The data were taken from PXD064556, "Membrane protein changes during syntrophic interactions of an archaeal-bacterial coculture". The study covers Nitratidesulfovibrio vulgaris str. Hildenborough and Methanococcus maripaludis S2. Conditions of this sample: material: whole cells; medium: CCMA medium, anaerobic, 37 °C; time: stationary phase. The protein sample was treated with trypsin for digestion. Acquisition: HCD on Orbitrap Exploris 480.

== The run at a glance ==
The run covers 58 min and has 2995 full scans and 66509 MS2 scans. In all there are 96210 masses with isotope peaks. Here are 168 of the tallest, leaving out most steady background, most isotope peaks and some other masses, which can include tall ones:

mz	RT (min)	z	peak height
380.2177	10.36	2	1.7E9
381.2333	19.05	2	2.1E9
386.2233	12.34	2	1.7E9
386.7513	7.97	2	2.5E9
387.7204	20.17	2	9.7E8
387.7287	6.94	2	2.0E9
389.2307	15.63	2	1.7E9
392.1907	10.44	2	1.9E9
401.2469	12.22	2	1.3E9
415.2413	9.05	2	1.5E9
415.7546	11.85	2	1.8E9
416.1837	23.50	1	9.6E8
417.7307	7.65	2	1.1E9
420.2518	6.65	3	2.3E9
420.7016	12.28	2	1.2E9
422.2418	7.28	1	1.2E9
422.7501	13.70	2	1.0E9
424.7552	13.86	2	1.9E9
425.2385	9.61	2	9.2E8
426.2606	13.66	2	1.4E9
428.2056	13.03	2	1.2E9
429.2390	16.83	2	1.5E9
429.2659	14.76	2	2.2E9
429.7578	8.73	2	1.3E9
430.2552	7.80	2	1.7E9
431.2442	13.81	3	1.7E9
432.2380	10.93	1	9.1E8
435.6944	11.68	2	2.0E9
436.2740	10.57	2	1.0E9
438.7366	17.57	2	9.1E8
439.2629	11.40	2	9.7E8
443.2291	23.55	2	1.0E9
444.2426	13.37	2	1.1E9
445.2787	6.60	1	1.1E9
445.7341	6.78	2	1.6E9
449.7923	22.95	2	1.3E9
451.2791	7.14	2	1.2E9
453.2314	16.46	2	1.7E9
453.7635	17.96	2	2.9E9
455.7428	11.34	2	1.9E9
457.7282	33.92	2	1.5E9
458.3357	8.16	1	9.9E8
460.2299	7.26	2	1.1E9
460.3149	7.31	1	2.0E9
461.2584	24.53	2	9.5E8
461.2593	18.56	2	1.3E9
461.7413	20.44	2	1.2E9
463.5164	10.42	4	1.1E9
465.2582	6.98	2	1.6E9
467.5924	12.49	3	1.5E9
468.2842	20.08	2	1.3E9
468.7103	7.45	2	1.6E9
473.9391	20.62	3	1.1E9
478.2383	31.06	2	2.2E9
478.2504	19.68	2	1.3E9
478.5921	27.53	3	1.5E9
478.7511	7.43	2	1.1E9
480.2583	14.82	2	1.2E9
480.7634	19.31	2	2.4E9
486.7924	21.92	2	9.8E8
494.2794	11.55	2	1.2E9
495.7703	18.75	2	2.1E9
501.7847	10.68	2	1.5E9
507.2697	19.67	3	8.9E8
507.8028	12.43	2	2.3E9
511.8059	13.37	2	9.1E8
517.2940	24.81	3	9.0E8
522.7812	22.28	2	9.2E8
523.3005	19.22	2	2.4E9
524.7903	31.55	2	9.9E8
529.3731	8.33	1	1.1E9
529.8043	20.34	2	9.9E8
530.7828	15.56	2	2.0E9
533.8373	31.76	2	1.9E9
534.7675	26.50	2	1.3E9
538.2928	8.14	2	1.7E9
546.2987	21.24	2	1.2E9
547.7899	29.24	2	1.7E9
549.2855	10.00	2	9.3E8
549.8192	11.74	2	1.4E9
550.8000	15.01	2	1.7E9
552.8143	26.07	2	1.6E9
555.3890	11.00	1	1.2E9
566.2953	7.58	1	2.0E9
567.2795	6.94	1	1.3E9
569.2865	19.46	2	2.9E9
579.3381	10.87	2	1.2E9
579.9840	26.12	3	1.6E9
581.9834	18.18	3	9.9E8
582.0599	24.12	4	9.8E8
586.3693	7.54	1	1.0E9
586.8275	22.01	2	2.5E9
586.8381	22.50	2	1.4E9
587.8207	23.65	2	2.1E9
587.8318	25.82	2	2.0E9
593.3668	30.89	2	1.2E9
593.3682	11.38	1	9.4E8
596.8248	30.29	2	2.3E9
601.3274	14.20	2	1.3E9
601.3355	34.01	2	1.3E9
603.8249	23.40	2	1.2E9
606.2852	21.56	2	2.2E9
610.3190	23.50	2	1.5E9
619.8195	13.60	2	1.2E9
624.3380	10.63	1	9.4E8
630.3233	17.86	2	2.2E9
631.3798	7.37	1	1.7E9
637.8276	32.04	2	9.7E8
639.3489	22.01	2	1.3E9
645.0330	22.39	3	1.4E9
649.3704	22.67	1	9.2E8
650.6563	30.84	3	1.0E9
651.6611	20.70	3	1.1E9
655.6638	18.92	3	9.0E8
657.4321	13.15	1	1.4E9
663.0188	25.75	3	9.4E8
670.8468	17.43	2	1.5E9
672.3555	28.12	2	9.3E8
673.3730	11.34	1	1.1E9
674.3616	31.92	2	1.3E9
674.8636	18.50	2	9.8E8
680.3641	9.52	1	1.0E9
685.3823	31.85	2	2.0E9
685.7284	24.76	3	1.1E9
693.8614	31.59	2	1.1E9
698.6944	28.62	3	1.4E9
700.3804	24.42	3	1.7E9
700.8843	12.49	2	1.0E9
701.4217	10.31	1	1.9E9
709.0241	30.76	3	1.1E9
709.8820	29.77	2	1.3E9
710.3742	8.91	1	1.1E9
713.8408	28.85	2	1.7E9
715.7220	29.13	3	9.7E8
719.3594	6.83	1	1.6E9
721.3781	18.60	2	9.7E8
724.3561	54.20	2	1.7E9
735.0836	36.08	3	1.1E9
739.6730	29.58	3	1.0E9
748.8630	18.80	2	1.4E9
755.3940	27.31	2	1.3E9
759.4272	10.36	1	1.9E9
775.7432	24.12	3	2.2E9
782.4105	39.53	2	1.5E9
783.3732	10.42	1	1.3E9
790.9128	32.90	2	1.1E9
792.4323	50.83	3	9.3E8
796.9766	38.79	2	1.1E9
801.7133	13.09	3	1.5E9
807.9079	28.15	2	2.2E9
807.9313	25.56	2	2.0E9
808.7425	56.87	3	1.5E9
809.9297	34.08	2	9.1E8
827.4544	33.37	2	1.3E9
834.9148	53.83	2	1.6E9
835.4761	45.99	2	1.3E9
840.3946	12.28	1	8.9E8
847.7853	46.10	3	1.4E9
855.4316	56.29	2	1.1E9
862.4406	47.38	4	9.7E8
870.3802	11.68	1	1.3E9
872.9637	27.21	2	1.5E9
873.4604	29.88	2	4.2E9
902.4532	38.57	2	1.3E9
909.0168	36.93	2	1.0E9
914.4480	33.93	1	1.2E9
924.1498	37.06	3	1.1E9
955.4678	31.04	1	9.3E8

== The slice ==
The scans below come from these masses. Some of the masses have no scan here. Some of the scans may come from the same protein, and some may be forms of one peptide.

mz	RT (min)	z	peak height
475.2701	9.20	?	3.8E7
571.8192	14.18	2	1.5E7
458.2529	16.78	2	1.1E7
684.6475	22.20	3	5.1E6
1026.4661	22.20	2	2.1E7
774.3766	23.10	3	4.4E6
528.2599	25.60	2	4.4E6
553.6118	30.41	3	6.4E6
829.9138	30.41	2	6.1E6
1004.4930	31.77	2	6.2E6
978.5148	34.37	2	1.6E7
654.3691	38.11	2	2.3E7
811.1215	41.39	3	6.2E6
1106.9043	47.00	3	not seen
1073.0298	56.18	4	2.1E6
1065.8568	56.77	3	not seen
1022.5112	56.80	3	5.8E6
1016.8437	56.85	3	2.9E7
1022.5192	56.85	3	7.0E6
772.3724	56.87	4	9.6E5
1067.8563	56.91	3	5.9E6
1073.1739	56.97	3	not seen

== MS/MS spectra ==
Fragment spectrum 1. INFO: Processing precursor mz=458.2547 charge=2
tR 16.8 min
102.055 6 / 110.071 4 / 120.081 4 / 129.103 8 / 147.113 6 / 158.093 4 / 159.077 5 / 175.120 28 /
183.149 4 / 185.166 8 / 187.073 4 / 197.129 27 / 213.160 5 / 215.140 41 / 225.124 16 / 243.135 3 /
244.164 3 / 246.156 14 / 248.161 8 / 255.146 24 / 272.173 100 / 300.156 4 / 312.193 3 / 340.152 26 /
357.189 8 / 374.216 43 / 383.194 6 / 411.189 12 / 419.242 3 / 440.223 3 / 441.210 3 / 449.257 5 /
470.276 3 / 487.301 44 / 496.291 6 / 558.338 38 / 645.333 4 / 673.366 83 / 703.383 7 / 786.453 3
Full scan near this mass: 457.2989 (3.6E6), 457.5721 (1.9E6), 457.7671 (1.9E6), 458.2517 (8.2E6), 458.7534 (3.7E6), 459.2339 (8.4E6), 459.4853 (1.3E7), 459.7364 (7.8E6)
Fragment annotation: 102.055 a1+; 158.093 y1-NH3+; 159.077 internal DA-CO; 175.120 y1+; 187.073 internal DA; 215.140 a2+; 225.124 b2-H2O+; 243.135 b2+; 246.156 y2+; 300.156 internal LDA; 340.152 b3-H2O+; 357.189 y3-NH3+; 374.216 y3+; 411.189 b4-H2O+; 470.276 y4-NH3+; 487.301 y4+; 558.338 y5+; 673.366 y6+; 786.453 y7+
Shortlist: {"ELDALQAR": 0.90}
From: Uncharacterized protein (DVU_1370, Q72CB3, Nitratidesulfovibrio vulgaris)

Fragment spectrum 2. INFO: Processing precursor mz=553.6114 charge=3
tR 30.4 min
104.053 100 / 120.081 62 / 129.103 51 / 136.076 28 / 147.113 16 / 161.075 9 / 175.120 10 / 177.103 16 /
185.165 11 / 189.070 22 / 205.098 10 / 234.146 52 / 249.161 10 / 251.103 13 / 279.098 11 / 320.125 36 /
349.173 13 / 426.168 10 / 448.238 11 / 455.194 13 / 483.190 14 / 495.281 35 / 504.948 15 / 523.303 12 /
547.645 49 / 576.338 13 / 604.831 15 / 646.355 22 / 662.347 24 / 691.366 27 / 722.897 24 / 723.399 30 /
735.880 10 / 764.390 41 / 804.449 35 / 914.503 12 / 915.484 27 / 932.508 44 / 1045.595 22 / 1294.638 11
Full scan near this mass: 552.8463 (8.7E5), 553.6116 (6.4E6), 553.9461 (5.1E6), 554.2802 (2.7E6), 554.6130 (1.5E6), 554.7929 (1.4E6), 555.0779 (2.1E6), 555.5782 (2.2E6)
Fragment annotation: 104.053 imm(M); 120.081 imm(F); 129.103 y1-H2O+; 136.076 imm(Y); 147.113 y1+; 161.075 a2+; 177.103 internal GF-CO; 189.070 b2+; 205.098 internal GF; 234.146 y2+; 251.103 internal DY-CO; 279.098 internal DY; 320.125 internal GFD; 349.173 y3+; 426.168 internal FDY; 448.238 y4+; 483.190 internal GFDY; 523.303 y9++; 576.338 y5+; 604.831 y10++; 662.347 y11++; 691.366 y6+; 735.880 y12++; 764.390 y13++; 804.449 y7+; 914.503 y8-H2O+; 915.484 y8-NH3+; 932.508 y8+; 1045.595 y9+
Shortlist: {"MGFDYIQLDKVDSK": 0.99}
From: Nicotinate-nucleotide pyrophosphorylase [carboxylating] (modD, Q6LZV7, Methanococcus maripaludis)

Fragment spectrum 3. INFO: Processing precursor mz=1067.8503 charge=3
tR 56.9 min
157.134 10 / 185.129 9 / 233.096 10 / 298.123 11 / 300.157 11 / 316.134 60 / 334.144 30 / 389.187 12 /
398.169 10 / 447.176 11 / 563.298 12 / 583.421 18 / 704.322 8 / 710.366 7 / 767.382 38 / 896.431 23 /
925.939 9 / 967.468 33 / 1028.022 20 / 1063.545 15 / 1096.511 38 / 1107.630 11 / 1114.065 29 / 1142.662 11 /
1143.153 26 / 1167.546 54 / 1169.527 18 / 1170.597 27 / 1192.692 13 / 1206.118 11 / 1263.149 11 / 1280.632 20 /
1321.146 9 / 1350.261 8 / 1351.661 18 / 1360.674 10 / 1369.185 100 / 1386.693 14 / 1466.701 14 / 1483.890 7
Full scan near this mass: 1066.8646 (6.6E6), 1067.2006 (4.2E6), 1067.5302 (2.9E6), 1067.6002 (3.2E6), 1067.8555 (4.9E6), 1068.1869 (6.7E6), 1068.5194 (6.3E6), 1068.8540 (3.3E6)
Fragment annotation: 157.134 internal AL-CO; 185.129 internal AL; 233.096 b2+; 316.134 b3-H2O+; 334.144 b3+; 389.187 internal TWT; 398.169 internal PDNA; 447.176 b4-H2O+; 563.298 y4+; 710.366 y5+; 767.382 y6+; 896.431 y7+; 967.468 y8+; 1028.022 y19++; 1063.545 y20++; 1096.511 y9+; 1114.065 y21++; 1167.546 y10+; 1170.597 y22++; 1206.118 y23++; 1263.149 y24++; 1280.632 y11+; 1351.661 y12+; 1360.674 y26-NH3++; 1369.185 y26++
Shortlist: {"MTTMPDNALTAPLATALDALAEAEGFTWTR plus a sodium ion in place of a proton (+21.982 Da), site not determined": 0.90}
From: NADH dehydrogenase subunit C (Dvul_0965, A0A0H3A757, Nitratidesulfovibrio vulgaris)

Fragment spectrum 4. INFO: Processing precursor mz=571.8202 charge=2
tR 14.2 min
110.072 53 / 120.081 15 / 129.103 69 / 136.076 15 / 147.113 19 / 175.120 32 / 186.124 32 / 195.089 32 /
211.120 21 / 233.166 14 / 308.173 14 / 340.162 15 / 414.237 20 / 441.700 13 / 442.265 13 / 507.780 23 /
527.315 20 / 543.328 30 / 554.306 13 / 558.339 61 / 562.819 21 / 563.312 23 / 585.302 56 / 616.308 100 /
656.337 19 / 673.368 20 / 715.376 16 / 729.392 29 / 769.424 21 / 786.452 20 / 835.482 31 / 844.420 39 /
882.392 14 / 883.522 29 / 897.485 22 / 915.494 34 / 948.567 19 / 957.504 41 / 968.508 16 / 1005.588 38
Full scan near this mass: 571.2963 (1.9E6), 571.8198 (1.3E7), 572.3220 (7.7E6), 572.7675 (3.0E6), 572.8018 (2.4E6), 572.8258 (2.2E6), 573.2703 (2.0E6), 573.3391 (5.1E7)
Relative to scan 1, this peptide measures about 227.13 Da heavier. The peaks in common include scan 1's y1+, y5+, y6+ and y7+.
Fragment annotation: 175.120 y1+; 211.120 b2-NH3+; 340.162 b3-NH3+; 558.339 y5+; 562.819 precursor-H2O++; 563.312 precursor-NH3++; 585.302 b5+; 656.337 b6+; 673.368 y6+; 769.424 b7+; 786.452 y7+; 897.485 b8+; 915.494 y8+
Shortlist: {"ARELDALQAR": 0.99}
From: Uncharacterized protein (DVU_1370, Q72CB3, Nitratidesulfovibrio vulgaris)
Further peaks fit a co-eluting peptide: HGIFTLNGRK [z=2] - 147.113 y1+; 195.089 b2+; 308.173 b3+; 835.482 y7+; 948.567 y8+; 1005.588 y9+

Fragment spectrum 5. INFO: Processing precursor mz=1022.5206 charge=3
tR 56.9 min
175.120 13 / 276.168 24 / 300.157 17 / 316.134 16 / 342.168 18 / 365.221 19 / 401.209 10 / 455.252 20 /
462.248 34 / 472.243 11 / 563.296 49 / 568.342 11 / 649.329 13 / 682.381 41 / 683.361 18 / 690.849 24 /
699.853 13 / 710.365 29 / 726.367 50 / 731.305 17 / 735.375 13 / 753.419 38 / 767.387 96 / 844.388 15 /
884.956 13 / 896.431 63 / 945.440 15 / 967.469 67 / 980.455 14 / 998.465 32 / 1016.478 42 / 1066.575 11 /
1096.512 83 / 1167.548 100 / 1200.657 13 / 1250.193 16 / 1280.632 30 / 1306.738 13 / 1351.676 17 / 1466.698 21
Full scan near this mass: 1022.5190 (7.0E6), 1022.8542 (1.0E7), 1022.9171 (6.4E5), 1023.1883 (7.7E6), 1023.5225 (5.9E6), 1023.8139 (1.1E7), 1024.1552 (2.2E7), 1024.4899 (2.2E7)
Fragment annotation: 175.120 y1+; 276.168 y2+; 300.157 internal ALD; 316.134 b3-H2O+; 462.248 y3+; 563.296 y4+; 710.365 y5+; 731.305 b7+; 767.387 y6+; 844.388 b8+; 896.431 y7+; 945.440 b9+; 967.469 y8+; 998.465 b10-H2O+; 1016.478 b10+; 1096.512 y9+; 1167.548 y10+; 1280.632 y11+; 1351.676 y12+; 1466.698 y13+
Shortlist: {"TTMPDNALTAP(+15.99)LATALDALAEAEGFTWTR at M+1": 0.90}
From: NADH dehydrogenase subunit C (Dvul_0965, A0A0H3A757, Nitratidesulfovibrio vulgaris)

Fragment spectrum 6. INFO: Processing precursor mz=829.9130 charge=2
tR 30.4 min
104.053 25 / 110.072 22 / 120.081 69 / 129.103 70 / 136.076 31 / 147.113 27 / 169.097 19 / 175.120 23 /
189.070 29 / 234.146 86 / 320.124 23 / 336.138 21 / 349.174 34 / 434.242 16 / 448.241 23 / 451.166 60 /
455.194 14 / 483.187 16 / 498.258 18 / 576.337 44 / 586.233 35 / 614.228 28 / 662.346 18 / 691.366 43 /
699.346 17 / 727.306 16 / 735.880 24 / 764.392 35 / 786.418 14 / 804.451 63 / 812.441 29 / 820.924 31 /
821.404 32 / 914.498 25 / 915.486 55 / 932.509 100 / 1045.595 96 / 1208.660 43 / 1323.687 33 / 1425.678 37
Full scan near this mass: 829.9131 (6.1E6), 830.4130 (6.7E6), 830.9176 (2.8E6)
The same neutral mass as scan 2, in a different charge state and at about the same time. Shared peaks include that scan's y5+, y6+, y7+, y8+, y9+, y11++, y12++ and y13++.
Fragment annotation: 104.053 imm(M); 120.081 imm(F); 129.103 y1-H2O+; 136.076 imm(Y); 147.113 y1+; 189.070 b2+; 234.146 y2+; 320.124 internal GFD; 336.138 b3+; 349.174 y3+; 448.241 y4+; 451.166 b4+; 483.187 internal GFDY; 576.337 y5+; 586.233 a5+; 614.228 b5+; 662.346 y11++; 691.366 y6+; 727.306 b6+; 735.880 y12++; 764.392 y13++; 804.451 y7+; 821.404 precursor-NH3++; 914.498 y8-H2O+; 915.486 y8-NH3+; 932.509 y8+; 1045.595 y9+; 1208.660 y10+; 1323.687 y11+; 1425.678 b12+
Shortlist: {"MGFDYIQLDKVDSK": 0.99}
From: Nicotinate-nucleotide pyrophosphorylase [carboxylating] (modD, Q6LZV7, Methanococcus maripaludis)

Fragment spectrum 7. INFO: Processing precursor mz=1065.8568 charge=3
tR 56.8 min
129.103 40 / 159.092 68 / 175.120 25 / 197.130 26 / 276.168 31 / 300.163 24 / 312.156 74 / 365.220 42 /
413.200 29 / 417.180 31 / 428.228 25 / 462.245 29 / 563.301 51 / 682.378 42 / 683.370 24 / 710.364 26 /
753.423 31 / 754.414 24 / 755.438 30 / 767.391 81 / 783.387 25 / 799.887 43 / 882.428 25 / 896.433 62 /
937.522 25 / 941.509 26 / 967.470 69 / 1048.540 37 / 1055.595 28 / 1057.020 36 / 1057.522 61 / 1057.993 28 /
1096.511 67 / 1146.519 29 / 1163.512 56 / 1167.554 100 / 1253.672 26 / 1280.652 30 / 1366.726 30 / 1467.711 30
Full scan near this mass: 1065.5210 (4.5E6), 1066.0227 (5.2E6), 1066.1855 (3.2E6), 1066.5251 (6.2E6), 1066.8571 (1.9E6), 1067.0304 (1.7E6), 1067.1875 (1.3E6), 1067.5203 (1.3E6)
Against scan 3, the neutral mass is about 5.98 Da lighter. Shared peaks include scan 3's y4+, y5+, y6+, y7+, y8+, y9+, y10+ and y11+.
Fragment annotation: 159.092 imm(W); 175.120 y1+; 276.168 y2+; 417.180 b4-CH4SO+; 462.245 y3+; 563.301 y4+; 710.364 y5+; 767.391 y6+; 896.433 y7+; 967.470 y8+; 1096.511 y9+; 1163.512 b11+; 1167.554 y10+; 1280.652 y11+
Shortlist: {"MTTM(+15.99)PDNALTAPLATALDALAEAEGFTWTR": 0.55, "M(+15.99)TTMPDNALTAPLATALDALAEAEGFTWTR": 0.35}
The fragments leave the site open.
From: NADH dehydrogenase subunit C (Dvul_0965, A0A0H3A757, Nitratidesulfovibrio vulgaris)

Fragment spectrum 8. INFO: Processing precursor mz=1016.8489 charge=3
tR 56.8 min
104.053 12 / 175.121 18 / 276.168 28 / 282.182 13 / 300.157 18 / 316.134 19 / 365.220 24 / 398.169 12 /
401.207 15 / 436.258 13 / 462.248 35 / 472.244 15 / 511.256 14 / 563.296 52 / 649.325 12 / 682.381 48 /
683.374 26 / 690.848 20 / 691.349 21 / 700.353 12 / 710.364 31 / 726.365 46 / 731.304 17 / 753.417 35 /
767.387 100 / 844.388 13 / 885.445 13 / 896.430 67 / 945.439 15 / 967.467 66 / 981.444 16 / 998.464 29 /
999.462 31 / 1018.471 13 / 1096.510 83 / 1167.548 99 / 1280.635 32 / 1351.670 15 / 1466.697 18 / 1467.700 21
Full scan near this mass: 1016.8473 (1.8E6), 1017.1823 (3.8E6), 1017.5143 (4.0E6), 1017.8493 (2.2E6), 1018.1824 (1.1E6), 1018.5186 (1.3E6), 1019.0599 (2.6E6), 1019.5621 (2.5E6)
Relative to scan 3, this peptide measures about 153.00 Da lighter. The peaks in common include scan 3's y5+, y6+, y7+, y8+, y9+, y10+, y11+ and y12+.
Fragment annotation: 104.053 imm(M); 175.121 y1+; 276.168 y2+; 282.182 internal APL; 300.157 internal ALD; 316.134 b3-H2O+; 398.169 internal PDNA; 401.207 internal TALD; 462.248 y3+; 511.256 internal PDNAL; 563.296 y4+; 710.364 y5+; 731.304 b7+; 767.387 y6+; 844.388 b8+; 896.430 y7+; 945.439 b9+; 967.467 y8+; 998.464 b10-H2O+; 999.462 b10-H2O+ iso1; 1096.510 y9+; 1167.548 y10+; 1280.635 y11+; 1351.670 y12+; 1466.697 y13+; 1467.700 y13+ iso1
Shortlist: {"TTMPDNALTAPLATALDALAEAEGFTWTR": 0.99}
From: NADH dehydrogenase subunit C (Dvul_0965, A0A0H3A757, Nitratidesulfovibrio vulgaris)

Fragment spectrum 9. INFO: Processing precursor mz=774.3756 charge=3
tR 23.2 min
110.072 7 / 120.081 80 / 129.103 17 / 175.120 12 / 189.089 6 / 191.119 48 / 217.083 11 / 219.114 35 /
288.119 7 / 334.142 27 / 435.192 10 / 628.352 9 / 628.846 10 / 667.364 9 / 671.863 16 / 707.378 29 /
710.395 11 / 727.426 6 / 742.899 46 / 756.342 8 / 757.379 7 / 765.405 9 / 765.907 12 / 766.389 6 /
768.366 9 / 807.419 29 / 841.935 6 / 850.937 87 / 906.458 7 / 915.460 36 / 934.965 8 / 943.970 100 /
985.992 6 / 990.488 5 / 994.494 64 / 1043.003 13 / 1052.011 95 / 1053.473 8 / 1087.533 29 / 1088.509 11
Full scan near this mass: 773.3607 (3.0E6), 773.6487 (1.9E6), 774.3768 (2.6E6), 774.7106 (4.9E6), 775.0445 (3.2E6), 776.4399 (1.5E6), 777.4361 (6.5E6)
Fragment annotation: 120.081 imm(F); 175.120 y1+; 189.089 internal DT-CO; 191.119 a2+; 217.083 internal DT; 219.114 b2+; 288.119 internal ADT; 334.142 b3+; 435.192 b4+; 671.863 y13++; 707.378 y14++; 710.395 y6-NH3+; 727.426 y6+; 742.899 y15++; 768.366 precursor-H2O+++; 807.419 y16++; 841.935 y17-H2O++; 850.937 y17++; 906.458 y18-H2O++; 915.460 y18++; 934.965 y19-H2O++; 943.970 y19++; 994.494 y20++; 1043.003 y21-H2O++; 1052.011 y21++; 1087.533 y22++
Shortlist: {"FADTGESEAASSAGEALPGERLR": 0.99}
From: Uncharacterized protein (DVU_1370, Q72CB3, Nitratidesulfovibrio vulgaris)

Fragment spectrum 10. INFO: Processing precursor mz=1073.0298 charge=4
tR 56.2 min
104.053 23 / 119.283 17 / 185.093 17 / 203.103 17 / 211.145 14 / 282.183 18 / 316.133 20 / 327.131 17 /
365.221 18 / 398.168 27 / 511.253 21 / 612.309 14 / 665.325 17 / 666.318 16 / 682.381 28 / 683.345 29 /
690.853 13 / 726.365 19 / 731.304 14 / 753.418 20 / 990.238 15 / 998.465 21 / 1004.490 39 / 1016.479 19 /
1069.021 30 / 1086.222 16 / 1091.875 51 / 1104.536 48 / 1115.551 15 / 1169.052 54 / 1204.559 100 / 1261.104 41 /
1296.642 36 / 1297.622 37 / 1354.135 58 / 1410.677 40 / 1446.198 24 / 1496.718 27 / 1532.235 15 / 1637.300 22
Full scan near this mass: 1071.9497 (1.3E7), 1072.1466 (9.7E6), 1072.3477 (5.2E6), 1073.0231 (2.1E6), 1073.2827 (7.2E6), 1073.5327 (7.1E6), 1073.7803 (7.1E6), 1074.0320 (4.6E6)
Fragment annotation: 104.053 imm(M); 185.093 b2-H2O+; 203.103 b2+; 211.145 internal PL; 282.183 internal APL; 316.133 b3-H2O+; 327.131 internal PDN; 398.168 internal PDNA; 511.253 internal PDNAL; 731.304 b7+; 998.465 b10-H2O+; 1004.490 y17++; 1016.479 b10+; 1069.021 y18++; 1091.875 y30+++; 1104.536 y19++; 1115.551 y31+++; 1169.052 y20++; 1204.559 y21++; 1261.104 y22++; 1296.642 y23++; 1297.622 b13+; 1354.135 y24++; 1410.677 y25++; 1446.198 y26++; 1496.718 y27++; 1532.235 y28++; 1637.300 y30++
Shortlist: {"TTMPDNALTAPLATALDALAEAEGFTWTRDAHGNAYGWLR": 0.90}
From: NADH dehydrogenase subunit C (Dvul_0965, A0A0H3A757, Nitratidesulfovibrio vulgaris)

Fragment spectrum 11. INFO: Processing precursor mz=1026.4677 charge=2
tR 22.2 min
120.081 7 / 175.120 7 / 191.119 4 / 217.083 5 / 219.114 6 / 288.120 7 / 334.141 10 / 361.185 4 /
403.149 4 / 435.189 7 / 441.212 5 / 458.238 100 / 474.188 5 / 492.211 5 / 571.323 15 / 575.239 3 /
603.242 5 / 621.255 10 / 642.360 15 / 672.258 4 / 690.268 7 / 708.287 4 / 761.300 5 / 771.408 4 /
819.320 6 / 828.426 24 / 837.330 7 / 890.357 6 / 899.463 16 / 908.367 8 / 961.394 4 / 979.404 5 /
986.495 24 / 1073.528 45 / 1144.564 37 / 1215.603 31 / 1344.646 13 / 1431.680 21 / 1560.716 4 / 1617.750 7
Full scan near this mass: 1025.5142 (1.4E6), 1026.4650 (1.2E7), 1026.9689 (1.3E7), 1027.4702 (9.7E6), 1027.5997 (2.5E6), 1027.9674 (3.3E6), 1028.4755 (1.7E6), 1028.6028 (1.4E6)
Compared with scan 9, this peptide measures about 269.18 Da lighter. The peaks in common include scan 9's b2+, b3+, b4+ and y1+. Moved by the same mass: that scan's y6+ to 458.238 (y4+ here).
Fragment annotation: 120.081 imm(F); 175.120 y1+; 191.119 a2+; 217.083 internal DT; 219.114 b2+; 288.120 internal ADT; 334.141 b3+; 361.185 y3+; 403.149 internal DTGE; 435.189 b4+; 441.212 y4-NH3+; 458.238 y4+; 492.211 b5+; 571.323 y5+; 603.242 b6-H2O+; 621.255 b6+; 642.360 y6+; 708.287 b7+; 771.408 y7+; 819.320 b8-H2O+; 828.426 y8+; 837.330 b8+; 890.357 b9-H2O+; 899.463 y9+; 908.367 b9+; 961.394 b10-H2O+; 979.404 b10+; 986.495 y10+; 1073.528 y11+; 1144.564 y12+; 1215.603 y13+; 1344.646 y14+; 1431.680 y15+; 1560.716 y16+; 1617.750 y17+
Shortlist: {"FADTGESEAASSAGEALPGER": 0.99}
From: Uncharacterized protein (DVU_1370, Q72CB3, Nitratidesulfovibrio vulgaris)

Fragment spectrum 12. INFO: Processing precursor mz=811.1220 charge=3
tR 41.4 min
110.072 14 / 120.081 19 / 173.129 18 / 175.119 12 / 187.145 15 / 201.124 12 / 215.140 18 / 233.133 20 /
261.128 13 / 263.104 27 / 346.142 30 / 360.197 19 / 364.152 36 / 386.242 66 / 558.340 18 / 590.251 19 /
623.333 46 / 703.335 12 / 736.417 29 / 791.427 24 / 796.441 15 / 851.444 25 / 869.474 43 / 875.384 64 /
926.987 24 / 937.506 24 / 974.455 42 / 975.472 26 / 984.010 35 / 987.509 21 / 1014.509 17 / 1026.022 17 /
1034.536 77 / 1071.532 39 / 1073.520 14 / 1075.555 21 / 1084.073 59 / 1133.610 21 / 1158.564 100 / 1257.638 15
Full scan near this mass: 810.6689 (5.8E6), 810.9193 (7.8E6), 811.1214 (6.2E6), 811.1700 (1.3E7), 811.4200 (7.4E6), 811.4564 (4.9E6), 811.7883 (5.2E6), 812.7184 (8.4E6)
Fragment annotation: 175.119 y1+; 187.145 a2+; 215.140 b2+; 558.340 y5+; 937.506 b16++; 987.509 y17-NH3++; 1133.610 b10+
Shortlist: {"TLLLASYLEERARELDALQAR": 0.60}
From: Uncharacterized protein (DVU_1370, Q72CB3, Nitratidesulfovibrio vulgaris), if the peptide is right
Further peaks fit a co-eluting peptide: M(+15.99)LVDDLGDVVVTNDGVTILREMSVEHPAAK [z=4] - 261.128 b2+; 360.197 b3+; 386.242 y4+; 590.251 b5+; 703.335 b6+; 875.384 b8+; 974.455 b9+; 1073.520 b10+

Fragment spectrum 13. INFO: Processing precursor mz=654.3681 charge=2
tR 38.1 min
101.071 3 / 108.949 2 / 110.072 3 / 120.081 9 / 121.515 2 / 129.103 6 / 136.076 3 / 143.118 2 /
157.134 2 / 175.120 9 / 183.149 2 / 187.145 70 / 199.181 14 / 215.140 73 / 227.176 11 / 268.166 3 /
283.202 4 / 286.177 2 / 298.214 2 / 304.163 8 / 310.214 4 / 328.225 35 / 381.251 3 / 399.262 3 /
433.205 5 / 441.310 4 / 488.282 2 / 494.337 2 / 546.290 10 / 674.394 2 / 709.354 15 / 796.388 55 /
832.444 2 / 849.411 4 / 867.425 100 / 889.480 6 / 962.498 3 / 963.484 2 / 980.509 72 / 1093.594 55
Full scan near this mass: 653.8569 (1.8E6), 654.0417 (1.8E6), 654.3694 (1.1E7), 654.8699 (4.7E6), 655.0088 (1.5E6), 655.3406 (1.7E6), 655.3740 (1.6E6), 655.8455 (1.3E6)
Fragment annotation: 136.076 imm(Y); 175.120 y1+; 187.145 a2+; 199.181 internal LL-CO; 215.140 b2+; 227.176 internal LL; 298.214 internal LLA; 304.163 y2+; 310.214 b3-H2O+; 328.225 b3+; 433.205 y3+; 441.310 b4+; 494.337 b5-H2O+; 546.290 y4+; 709.354 y5+; 796.388 y6+; 849.411 y7-H2O+; 867.425 y7+; 962.498 y8-H2O+; 963.484 y8-NH3+; 980.509 y8+; 1093.594 y9+
Shortlist: {"TLLLASYLEER": 0.99}
From: Uncharacterized protein (DVU_1370, Q72CB3, Nitratidesulfovibrio vulgaris)

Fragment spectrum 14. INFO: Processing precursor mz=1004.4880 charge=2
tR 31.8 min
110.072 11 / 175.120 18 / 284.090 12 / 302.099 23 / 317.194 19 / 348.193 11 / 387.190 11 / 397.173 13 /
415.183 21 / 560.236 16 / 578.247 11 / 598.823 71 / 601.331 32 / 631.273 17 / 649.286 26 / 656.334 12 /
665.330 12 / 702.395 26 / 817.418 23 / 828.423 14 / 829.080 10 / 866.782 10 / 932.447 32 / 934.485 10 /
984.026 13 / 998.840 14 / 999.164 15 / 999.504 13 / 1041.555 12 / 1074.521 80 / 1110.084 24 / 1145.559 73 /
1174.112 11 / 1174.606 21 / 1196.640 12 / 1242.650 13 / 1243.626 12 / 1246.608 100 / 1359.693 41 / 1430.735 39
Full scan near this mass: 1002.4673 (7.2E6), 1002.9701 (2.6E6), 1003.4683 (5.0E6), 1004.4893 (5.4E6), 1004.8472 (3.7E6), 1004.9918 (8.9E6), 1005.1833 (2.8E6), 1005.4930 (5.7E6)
Fragment annotation: 175.120 y1+; 284.090 b3-H2O+; 302.099 b3+; 317.194 y3+; 348.193 internal LYA; 387.190 a4+; 397.173 b4-H2O+; 415.183 b4+; 560.236 b5-H2O+; 578.247 b5+; 631.273 b6-H2O+; 649.286 b6+; 702.395 y7+; 817.418 y8+; 932.447 y9+; 1074.521 y11+; 1145.559 y12+; 1246.608 y13+; 1359.693 y14+; 1430.735 y15+
Shortlist: {"EGDLYALTAAADDSQAVAAR": 0.99}
From: Uncharacterized protein (DVU_1370, Q72CB3, Nitratidesulfovibrio vulgaris)

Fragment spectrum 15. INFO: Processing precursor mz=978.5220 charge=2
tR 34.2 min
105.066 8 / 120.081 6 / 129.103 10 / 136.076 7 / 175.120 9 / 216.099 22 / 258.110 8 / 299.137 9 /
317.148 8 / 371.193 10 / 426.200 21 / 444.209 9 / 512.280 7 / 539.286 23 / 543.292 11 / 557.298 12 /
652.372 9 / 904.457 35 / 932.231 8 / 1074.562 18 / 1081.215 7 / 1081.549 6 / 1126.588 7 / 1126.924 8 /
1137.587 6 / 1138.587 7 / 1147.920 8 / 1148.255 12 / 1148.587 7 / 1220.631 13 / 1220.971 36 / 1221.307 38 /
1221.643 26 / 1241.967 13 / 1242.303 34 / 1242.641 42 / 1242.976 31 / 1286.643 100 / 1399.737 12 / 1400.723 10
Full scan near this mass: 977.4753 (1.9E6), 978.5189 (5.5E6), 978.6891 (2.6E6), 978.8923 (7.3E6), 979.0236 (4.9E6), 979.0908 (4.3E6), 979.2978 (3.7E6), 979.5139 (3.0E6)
Fragment annotation: 136.076 imm(Y); 175.120 y1+; 258.110 internal AGE; 371.193 internal AGEL; 426.200 b5-H2O+; 444.209 b5+; 539.286 b6-H2O+; 543.292 y5+; 557.298 b6+; 652.372 b7-H2O+; 904.457 y8+; 1074.562 y10+; 1286.643 y12+; 1399.737 y13+
Shortlist: {"SVAGELLPDGLPYTPAEAR": 0.90}
From: Uncharacterized protein (DVU_1370, Q72CB3, Nitratidesulfovibrio vulgaris)

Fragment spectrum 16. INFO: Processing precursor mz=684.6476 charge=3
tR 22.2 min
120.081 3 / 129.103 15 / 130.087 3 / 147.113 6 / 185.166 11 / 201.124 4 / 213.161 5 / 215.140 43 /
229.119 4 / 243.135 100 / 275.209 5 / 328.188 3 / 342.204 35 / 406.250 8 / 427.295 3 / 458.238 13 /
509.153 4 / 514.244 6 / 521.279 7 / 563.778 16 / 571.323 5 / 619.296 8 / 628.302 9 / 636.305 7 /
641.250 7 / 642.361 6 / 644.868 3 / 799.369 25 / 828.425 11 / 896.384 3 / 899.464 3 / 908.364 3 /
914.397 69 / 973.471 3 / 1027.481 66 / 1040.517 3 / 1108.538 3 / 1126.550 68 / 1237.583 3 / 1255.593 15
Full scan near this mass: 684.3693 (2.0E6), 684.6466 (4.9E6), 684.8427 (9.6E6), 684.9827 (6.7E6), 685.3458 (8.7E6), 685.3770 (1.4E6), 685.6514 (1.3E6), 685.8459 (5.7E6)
The same neutral mass as scan 11, at another charge and at about the same time. The peaks in common include scan 11's b9+, y4+, y5+, y6+, y8+ and y9+.
Fragment annotation: 120.081 imm(F); 458.238 y4+; 563.778 y12-H2O++; 571.323 y5+; 642.361 y6+; 828.425 y8+; 899.464 y9+; 908.364 b9+; 1126.550 y12-H2O+
Shortlist: {"FADTGESEAASSAGEALPGER": 0.90}
From: Uncharacterized protein (DVU_1370, Q72CB3, Nitratidesulfovibrio vulgaris)
Further peaks fit a co-eluting peptide: IEVIDYDDMKK [z=2] - 147.113 y1+; 243.135 b2+; 275.209 y2+; 342.204 b3+; 406.250 y3+; 521.279 y4+; 636.305 y5+; 799.369 y6+; 914.397 y7+; 1027.481 y8+; 1255.593 y10+

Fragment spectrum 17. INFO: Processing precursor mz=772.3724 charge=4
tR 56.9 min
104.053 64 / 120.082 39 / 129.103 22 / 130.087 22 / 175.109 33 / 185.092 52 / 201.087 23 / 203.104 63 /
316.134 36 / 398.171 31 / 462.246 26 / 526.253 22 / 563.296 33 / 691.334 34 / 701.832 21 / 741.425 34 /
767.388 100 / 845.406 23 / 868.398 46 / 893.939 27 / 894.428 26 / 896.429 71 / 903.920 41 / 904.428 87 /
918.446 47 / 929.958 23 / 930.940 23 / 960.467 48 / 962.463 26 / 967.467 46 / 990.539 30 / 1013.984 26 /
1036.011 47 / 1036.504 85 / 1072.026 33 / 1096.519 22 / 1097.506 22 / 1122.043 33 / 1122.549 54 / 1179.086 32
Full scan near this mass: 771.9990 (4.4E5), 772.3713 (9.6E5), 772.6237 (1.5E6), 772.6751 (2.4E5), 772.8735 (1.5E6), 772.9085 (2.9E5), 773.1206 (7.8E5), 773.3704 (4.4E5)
Fragment annotation: 104.053 imm(M); 120.082 imm(F); 175.109 a2+; 185.092 b2-H2O+; 201.087 internal AE; 203.104 b2+; 316.134 b3-H2O+; 398.171 internal PDNA; 462.246 y3+; 563.296 y4+; 767.388 y6+; 896.429 y7+; 930.940 y17++; 967.467 y8+; 1036.011 y19++; 1036.504 y19++ iso1; 1096.519 y9+; 1122.043 y21++; 1122.549 y21++ iso1
Shortlist: {"TTMPDNALTAPLATALDALAEAEGFTWTR and a potassium ion in place of a proton (+37.956 Da), position not fixed by the fragments": 0.40}
From: NADH dehydrogenase subunit C (Dvul_0965, A0A0H3A757, Nitratidesulfovibrio vulgaris), if the peptide is right

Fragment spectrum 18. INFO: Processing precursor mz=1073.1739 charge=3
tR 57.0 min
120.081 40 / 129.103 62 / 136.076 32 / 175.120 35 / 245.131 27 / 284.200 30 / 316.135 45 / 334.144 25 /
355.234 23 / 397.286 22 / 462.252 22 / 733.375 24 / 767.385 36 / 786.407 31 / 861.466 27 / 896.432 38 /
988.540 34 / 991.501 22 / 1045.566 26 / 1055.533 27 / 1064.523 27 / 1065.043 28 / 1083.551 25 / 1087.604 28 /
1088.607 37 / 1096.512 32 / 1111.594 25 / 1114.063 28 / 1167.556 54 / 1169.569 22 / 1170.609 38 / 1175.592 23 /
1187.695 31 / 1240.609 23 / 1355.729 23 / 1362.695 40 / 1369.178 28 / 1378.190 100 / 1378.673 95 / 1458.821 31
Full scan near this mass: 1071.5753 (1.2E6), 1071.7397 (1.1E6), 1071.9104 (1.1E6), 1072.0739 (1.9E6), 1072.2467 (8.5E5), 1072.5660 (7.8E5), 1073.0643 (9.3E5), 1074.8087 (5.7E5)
Fragment annotation: 120.081 imm(F); 175.120 y1+; 316.135 b3-H2O+; 334.144 b3+; 462.252 y3+; 767.385 y6+; 896.432 y7+; 1096.512 y9+; 1114.063 y21++; 1167.556 y10+; 1170.609 y22++; 1369.178 y26++
Shortlist: {"MTTM(+15.99)PDNALTAPLATALDALAEAEGFTWTR with a sodium ion in place of a proton (+21.982 Da) (unlocalised)": 0.30, "MTTMP(+15.99)DNALTAPLATALDALAEAEGFTWTR, carrying a sodium ion in place of a proton (+21.982 Da) at an undetermined site": 0.05}
The fragments leave the site open.
From: NADH dehydrogenase subunit C (Dvul_0965, A0A0H3A757, Nitratidesulfovibrio vulgaris), if the peptide is right

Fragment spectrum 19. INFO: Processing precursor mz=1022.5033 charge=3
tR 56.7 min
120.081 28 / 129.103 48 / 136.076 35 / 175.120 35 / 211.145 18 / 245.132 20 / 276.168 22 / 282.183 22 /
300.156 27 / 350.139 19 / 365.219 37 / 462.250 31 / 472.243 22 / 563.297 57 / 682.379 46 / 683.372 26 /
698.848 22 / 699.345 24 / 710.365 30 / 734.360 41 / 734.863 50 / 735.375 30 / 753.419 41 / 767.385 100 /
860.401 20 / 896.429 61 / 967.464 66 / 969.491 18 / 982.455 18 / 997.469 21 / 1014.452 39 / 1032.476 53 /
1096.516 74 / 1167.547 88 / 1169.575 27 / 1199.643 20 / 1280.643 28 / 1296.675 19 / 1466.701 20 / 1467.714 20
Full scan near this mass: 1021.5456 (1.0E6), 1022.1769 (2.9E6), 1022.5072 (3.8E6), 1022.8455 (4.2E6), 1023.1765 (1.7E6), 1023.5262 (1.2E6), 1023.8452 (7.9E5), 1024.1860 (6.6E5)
Fragment annotation: 120.081 imm(F); 175.120 y1+; 211.145 internal PL; 276.168 y2+; 282.183 internal APL; 300.156 internal ALD; 350.139 b3+; 462.250 y3+; 563.297 y4+; 710.365 y5+; 767.385 y6+; 860.401 b8+; 896.429 y7+; 967.464 y8+; 1014.452 b10-H2O+; 1032.476 b10+; 1096.516 y9+; 1167.547 y10+; 1280.643 y11+; 1466.701 y13+; 1467.714 b15-H2O+
Shortlist: {"TTM(+15.99)PDNALTAPLATALDALAEAEGFTWTR at M+1": 0.98}
From: NADH dehydrogenase subunit C (Dvul_0965, A0A0H3A757, Nitratidesulfovibrio vulgaris)

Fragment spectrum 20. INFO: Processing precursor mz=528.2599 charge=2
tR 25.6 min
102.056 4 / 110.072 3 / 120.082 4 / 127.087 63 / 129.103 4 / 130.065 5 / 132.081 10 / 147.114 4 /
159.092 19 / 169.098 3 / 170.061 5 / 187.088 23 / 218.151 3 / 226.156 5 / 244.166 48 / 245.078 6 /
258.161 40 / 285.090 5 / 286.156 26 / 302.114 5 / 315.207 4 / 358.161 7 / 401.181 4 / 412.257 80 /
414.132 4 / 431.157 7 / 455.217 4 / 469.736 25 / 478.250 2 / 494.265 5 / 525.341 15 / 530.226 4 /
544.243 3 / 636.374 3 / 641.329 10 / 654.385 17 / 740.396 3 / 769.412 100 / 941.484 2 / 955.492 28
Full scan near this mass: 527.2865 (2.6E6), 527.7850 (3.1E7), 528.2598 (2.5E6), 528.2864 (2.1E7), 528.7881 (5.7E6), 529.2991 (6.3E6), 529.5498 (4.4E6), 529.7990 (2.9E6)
Fragment annotation: 102.056 a1+; 120.082 imm(F); 129.103 y1-H2O+; 147.114 y1+; 218.151 y2+; 455.217 y8-NH3++; 494.265 y4+; 544.243 b5-H2O+; 641.329 y5+; 740.396 y6+
Shortlist: {"EGEVFFEAK": 0.90}
From: Nicotinate-nucleotide pyrophosphorylase [carboxylating] (modD, Q6LZV7, Methanococcus maripaludis)
Further peaks fit a co-eluting peptide: VWDEIPAPK [z=2] - 244.166 y2+; 286.156 b2+; 315.207 y3+; 401.181 b3+; 412.257 y4+; 525.341 y5+; 530.226 b4+; 654.385 y6+; 769.412 y7+; 955.492 y8+

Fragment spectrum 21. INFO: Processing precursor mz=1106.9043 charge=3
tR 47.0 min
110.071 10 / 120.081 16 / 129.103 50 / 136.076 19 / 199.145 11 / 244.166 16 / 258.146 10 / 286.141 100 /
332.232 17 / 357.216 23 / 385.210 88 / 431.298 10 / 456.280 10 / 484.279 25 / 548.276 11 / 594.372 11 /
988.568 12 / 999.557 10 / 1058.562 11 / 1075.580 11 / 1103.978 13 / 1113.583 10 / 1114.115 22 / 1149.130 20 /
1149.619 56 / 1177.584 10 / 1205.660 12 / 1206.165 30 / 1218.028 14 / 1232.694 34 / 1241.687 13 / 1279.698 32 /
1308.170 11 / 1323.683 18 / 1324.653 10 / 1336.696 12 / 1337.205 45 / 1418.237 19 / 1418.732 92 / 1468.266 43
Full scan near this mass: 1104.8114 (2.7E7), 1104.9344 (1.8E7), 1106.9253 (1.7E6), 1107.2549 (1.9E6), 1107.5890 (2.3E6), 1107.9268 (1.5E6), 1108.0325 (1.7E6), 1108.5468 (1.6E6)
Fragment annotation: no ion series assigned
Shortlist: unknown

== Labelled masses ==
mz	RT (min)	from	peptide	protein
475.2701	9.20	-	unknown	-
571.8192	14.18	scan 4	ARELDALQAR	Uncharacterized protein (Q72CB3)
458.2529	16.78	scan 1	ELDALQAR	Uncharacterized protein (Q72CB3)
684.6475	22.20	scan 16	FADTGESEAASSAGEALPGER	Uncharacterized protein (Q72CB3)
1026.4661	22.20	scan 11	FADTGESEAASSAGEALPGER	Uncharacterized protein (Q72CB3)
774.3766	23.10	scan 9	FADTGESEAASSAGEALPGERLR	Uncharacterized protein (Q72CB3)
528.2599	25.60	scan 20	EGEVFFEAK	modD
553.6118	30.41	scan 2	MGFDYIQLDKVDSK	modD
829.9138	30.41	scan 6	MGFDYIQLDKVDSK	modD
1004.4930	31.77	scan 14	EGDLYALTAAADDSQAVAAR	Uncharacterized protein (Q72CB3)
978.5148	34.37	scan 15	SVAGELLPDGLPYTPAEAR	Uncharacterized protein (Q72CB3)
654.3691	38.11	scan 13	TLLLASYLEER	Uncharacterized protein (Q72CB3)
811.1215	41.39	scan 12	TLLLASYLEERARELDALQAR (uncertain)	Uncharacterized protein (Q72CB3), if the peptide is right
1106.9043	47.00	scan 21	unknown	-
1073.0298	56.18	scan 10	TTMPDNALTAPLATALDALAEAEGFTWTRDAHGNAYGWLR	NADH dehydrogenase subunit C (A0A0H3A757)
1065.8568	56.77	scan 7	MTTM(+15.99)PDNALTAPLATALDALAEAEGFTWTR (site uncertain)	NADH dehydrogenase subunit C (A0A0H3A757)
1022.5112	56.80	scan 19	TTM(+15.99)PDNALTAPLATALDALAEAEGFTWTR at M+1	NADH dehydrogenase subunit C (A0A0H3A757)
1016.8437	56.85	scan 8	TTMPDNALTAPLATALDALAEAEGFTWTR	NADH dehydrogenase subunit C (A0A0H3A757)
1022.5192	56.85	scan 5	TTMPDNALTAP(+15.99)LATALDALAEAEGFTWTR at M+1	NADH dehydrogenase subunit C (A0A0H3A757)
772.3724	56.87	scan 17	TTMPDNALTAPLATALDALAEAEGFTWTR and a potassium ion in place of a proton (+37.956 Da), position not fixed by the fragments (only a guess)	NADH dehydrogenase subunit C (A0A0H3A757), if the peptide is right
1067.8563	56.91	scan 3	MTTMPDNALTAPLATALDALAEAEGFTWTR, carrying a sodium ion in place of a proton (+21.982 Da) at an undetermined site	NADH dehydrogenase subunit C (A0A0H3A757)
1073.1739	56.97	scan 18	MTTM(+15.99)PDNALTAPLATALDALAEAEGFTWTR, carrying a sodium ion in place of a proton (+21.982 Da) at an undetermined site (only a guess)	NADH dehydrogenase subunit C (A0A0H3A757), if the peptide is right

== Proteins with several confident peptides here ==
- Scans 1, 4, 9, 11, 13, 14, 15 and 16: 7 peptides of Uncharacterized protein (DVU_1370, Q72CB3, Nitratidesulfovibrio vulgaris). These scans cover residues 39-57, 73-92, 102-124 and 129-149 of its 290 residues. Scan 12 may belong here too.
- Scans 2, 6 and 20: 2 peptides of Nicotinate-nucleotide pyrophosphorylase [carboxylating] (modD, Q6LZV7, Methanococcus maripaludis). These scans cover residues 76-84 and 209-222 of its 283 residues.
- Scans 3, 5, 7, 8, 10 and 19: 3 peptides of NADH dehydrogenase subunit C (Dvul_0965, A0A0H3A757, Nitratidesulfovibrio vulgaris). These scans cover residues 1-41 of its 181 residues. Scans 17 and 18 may belong here too.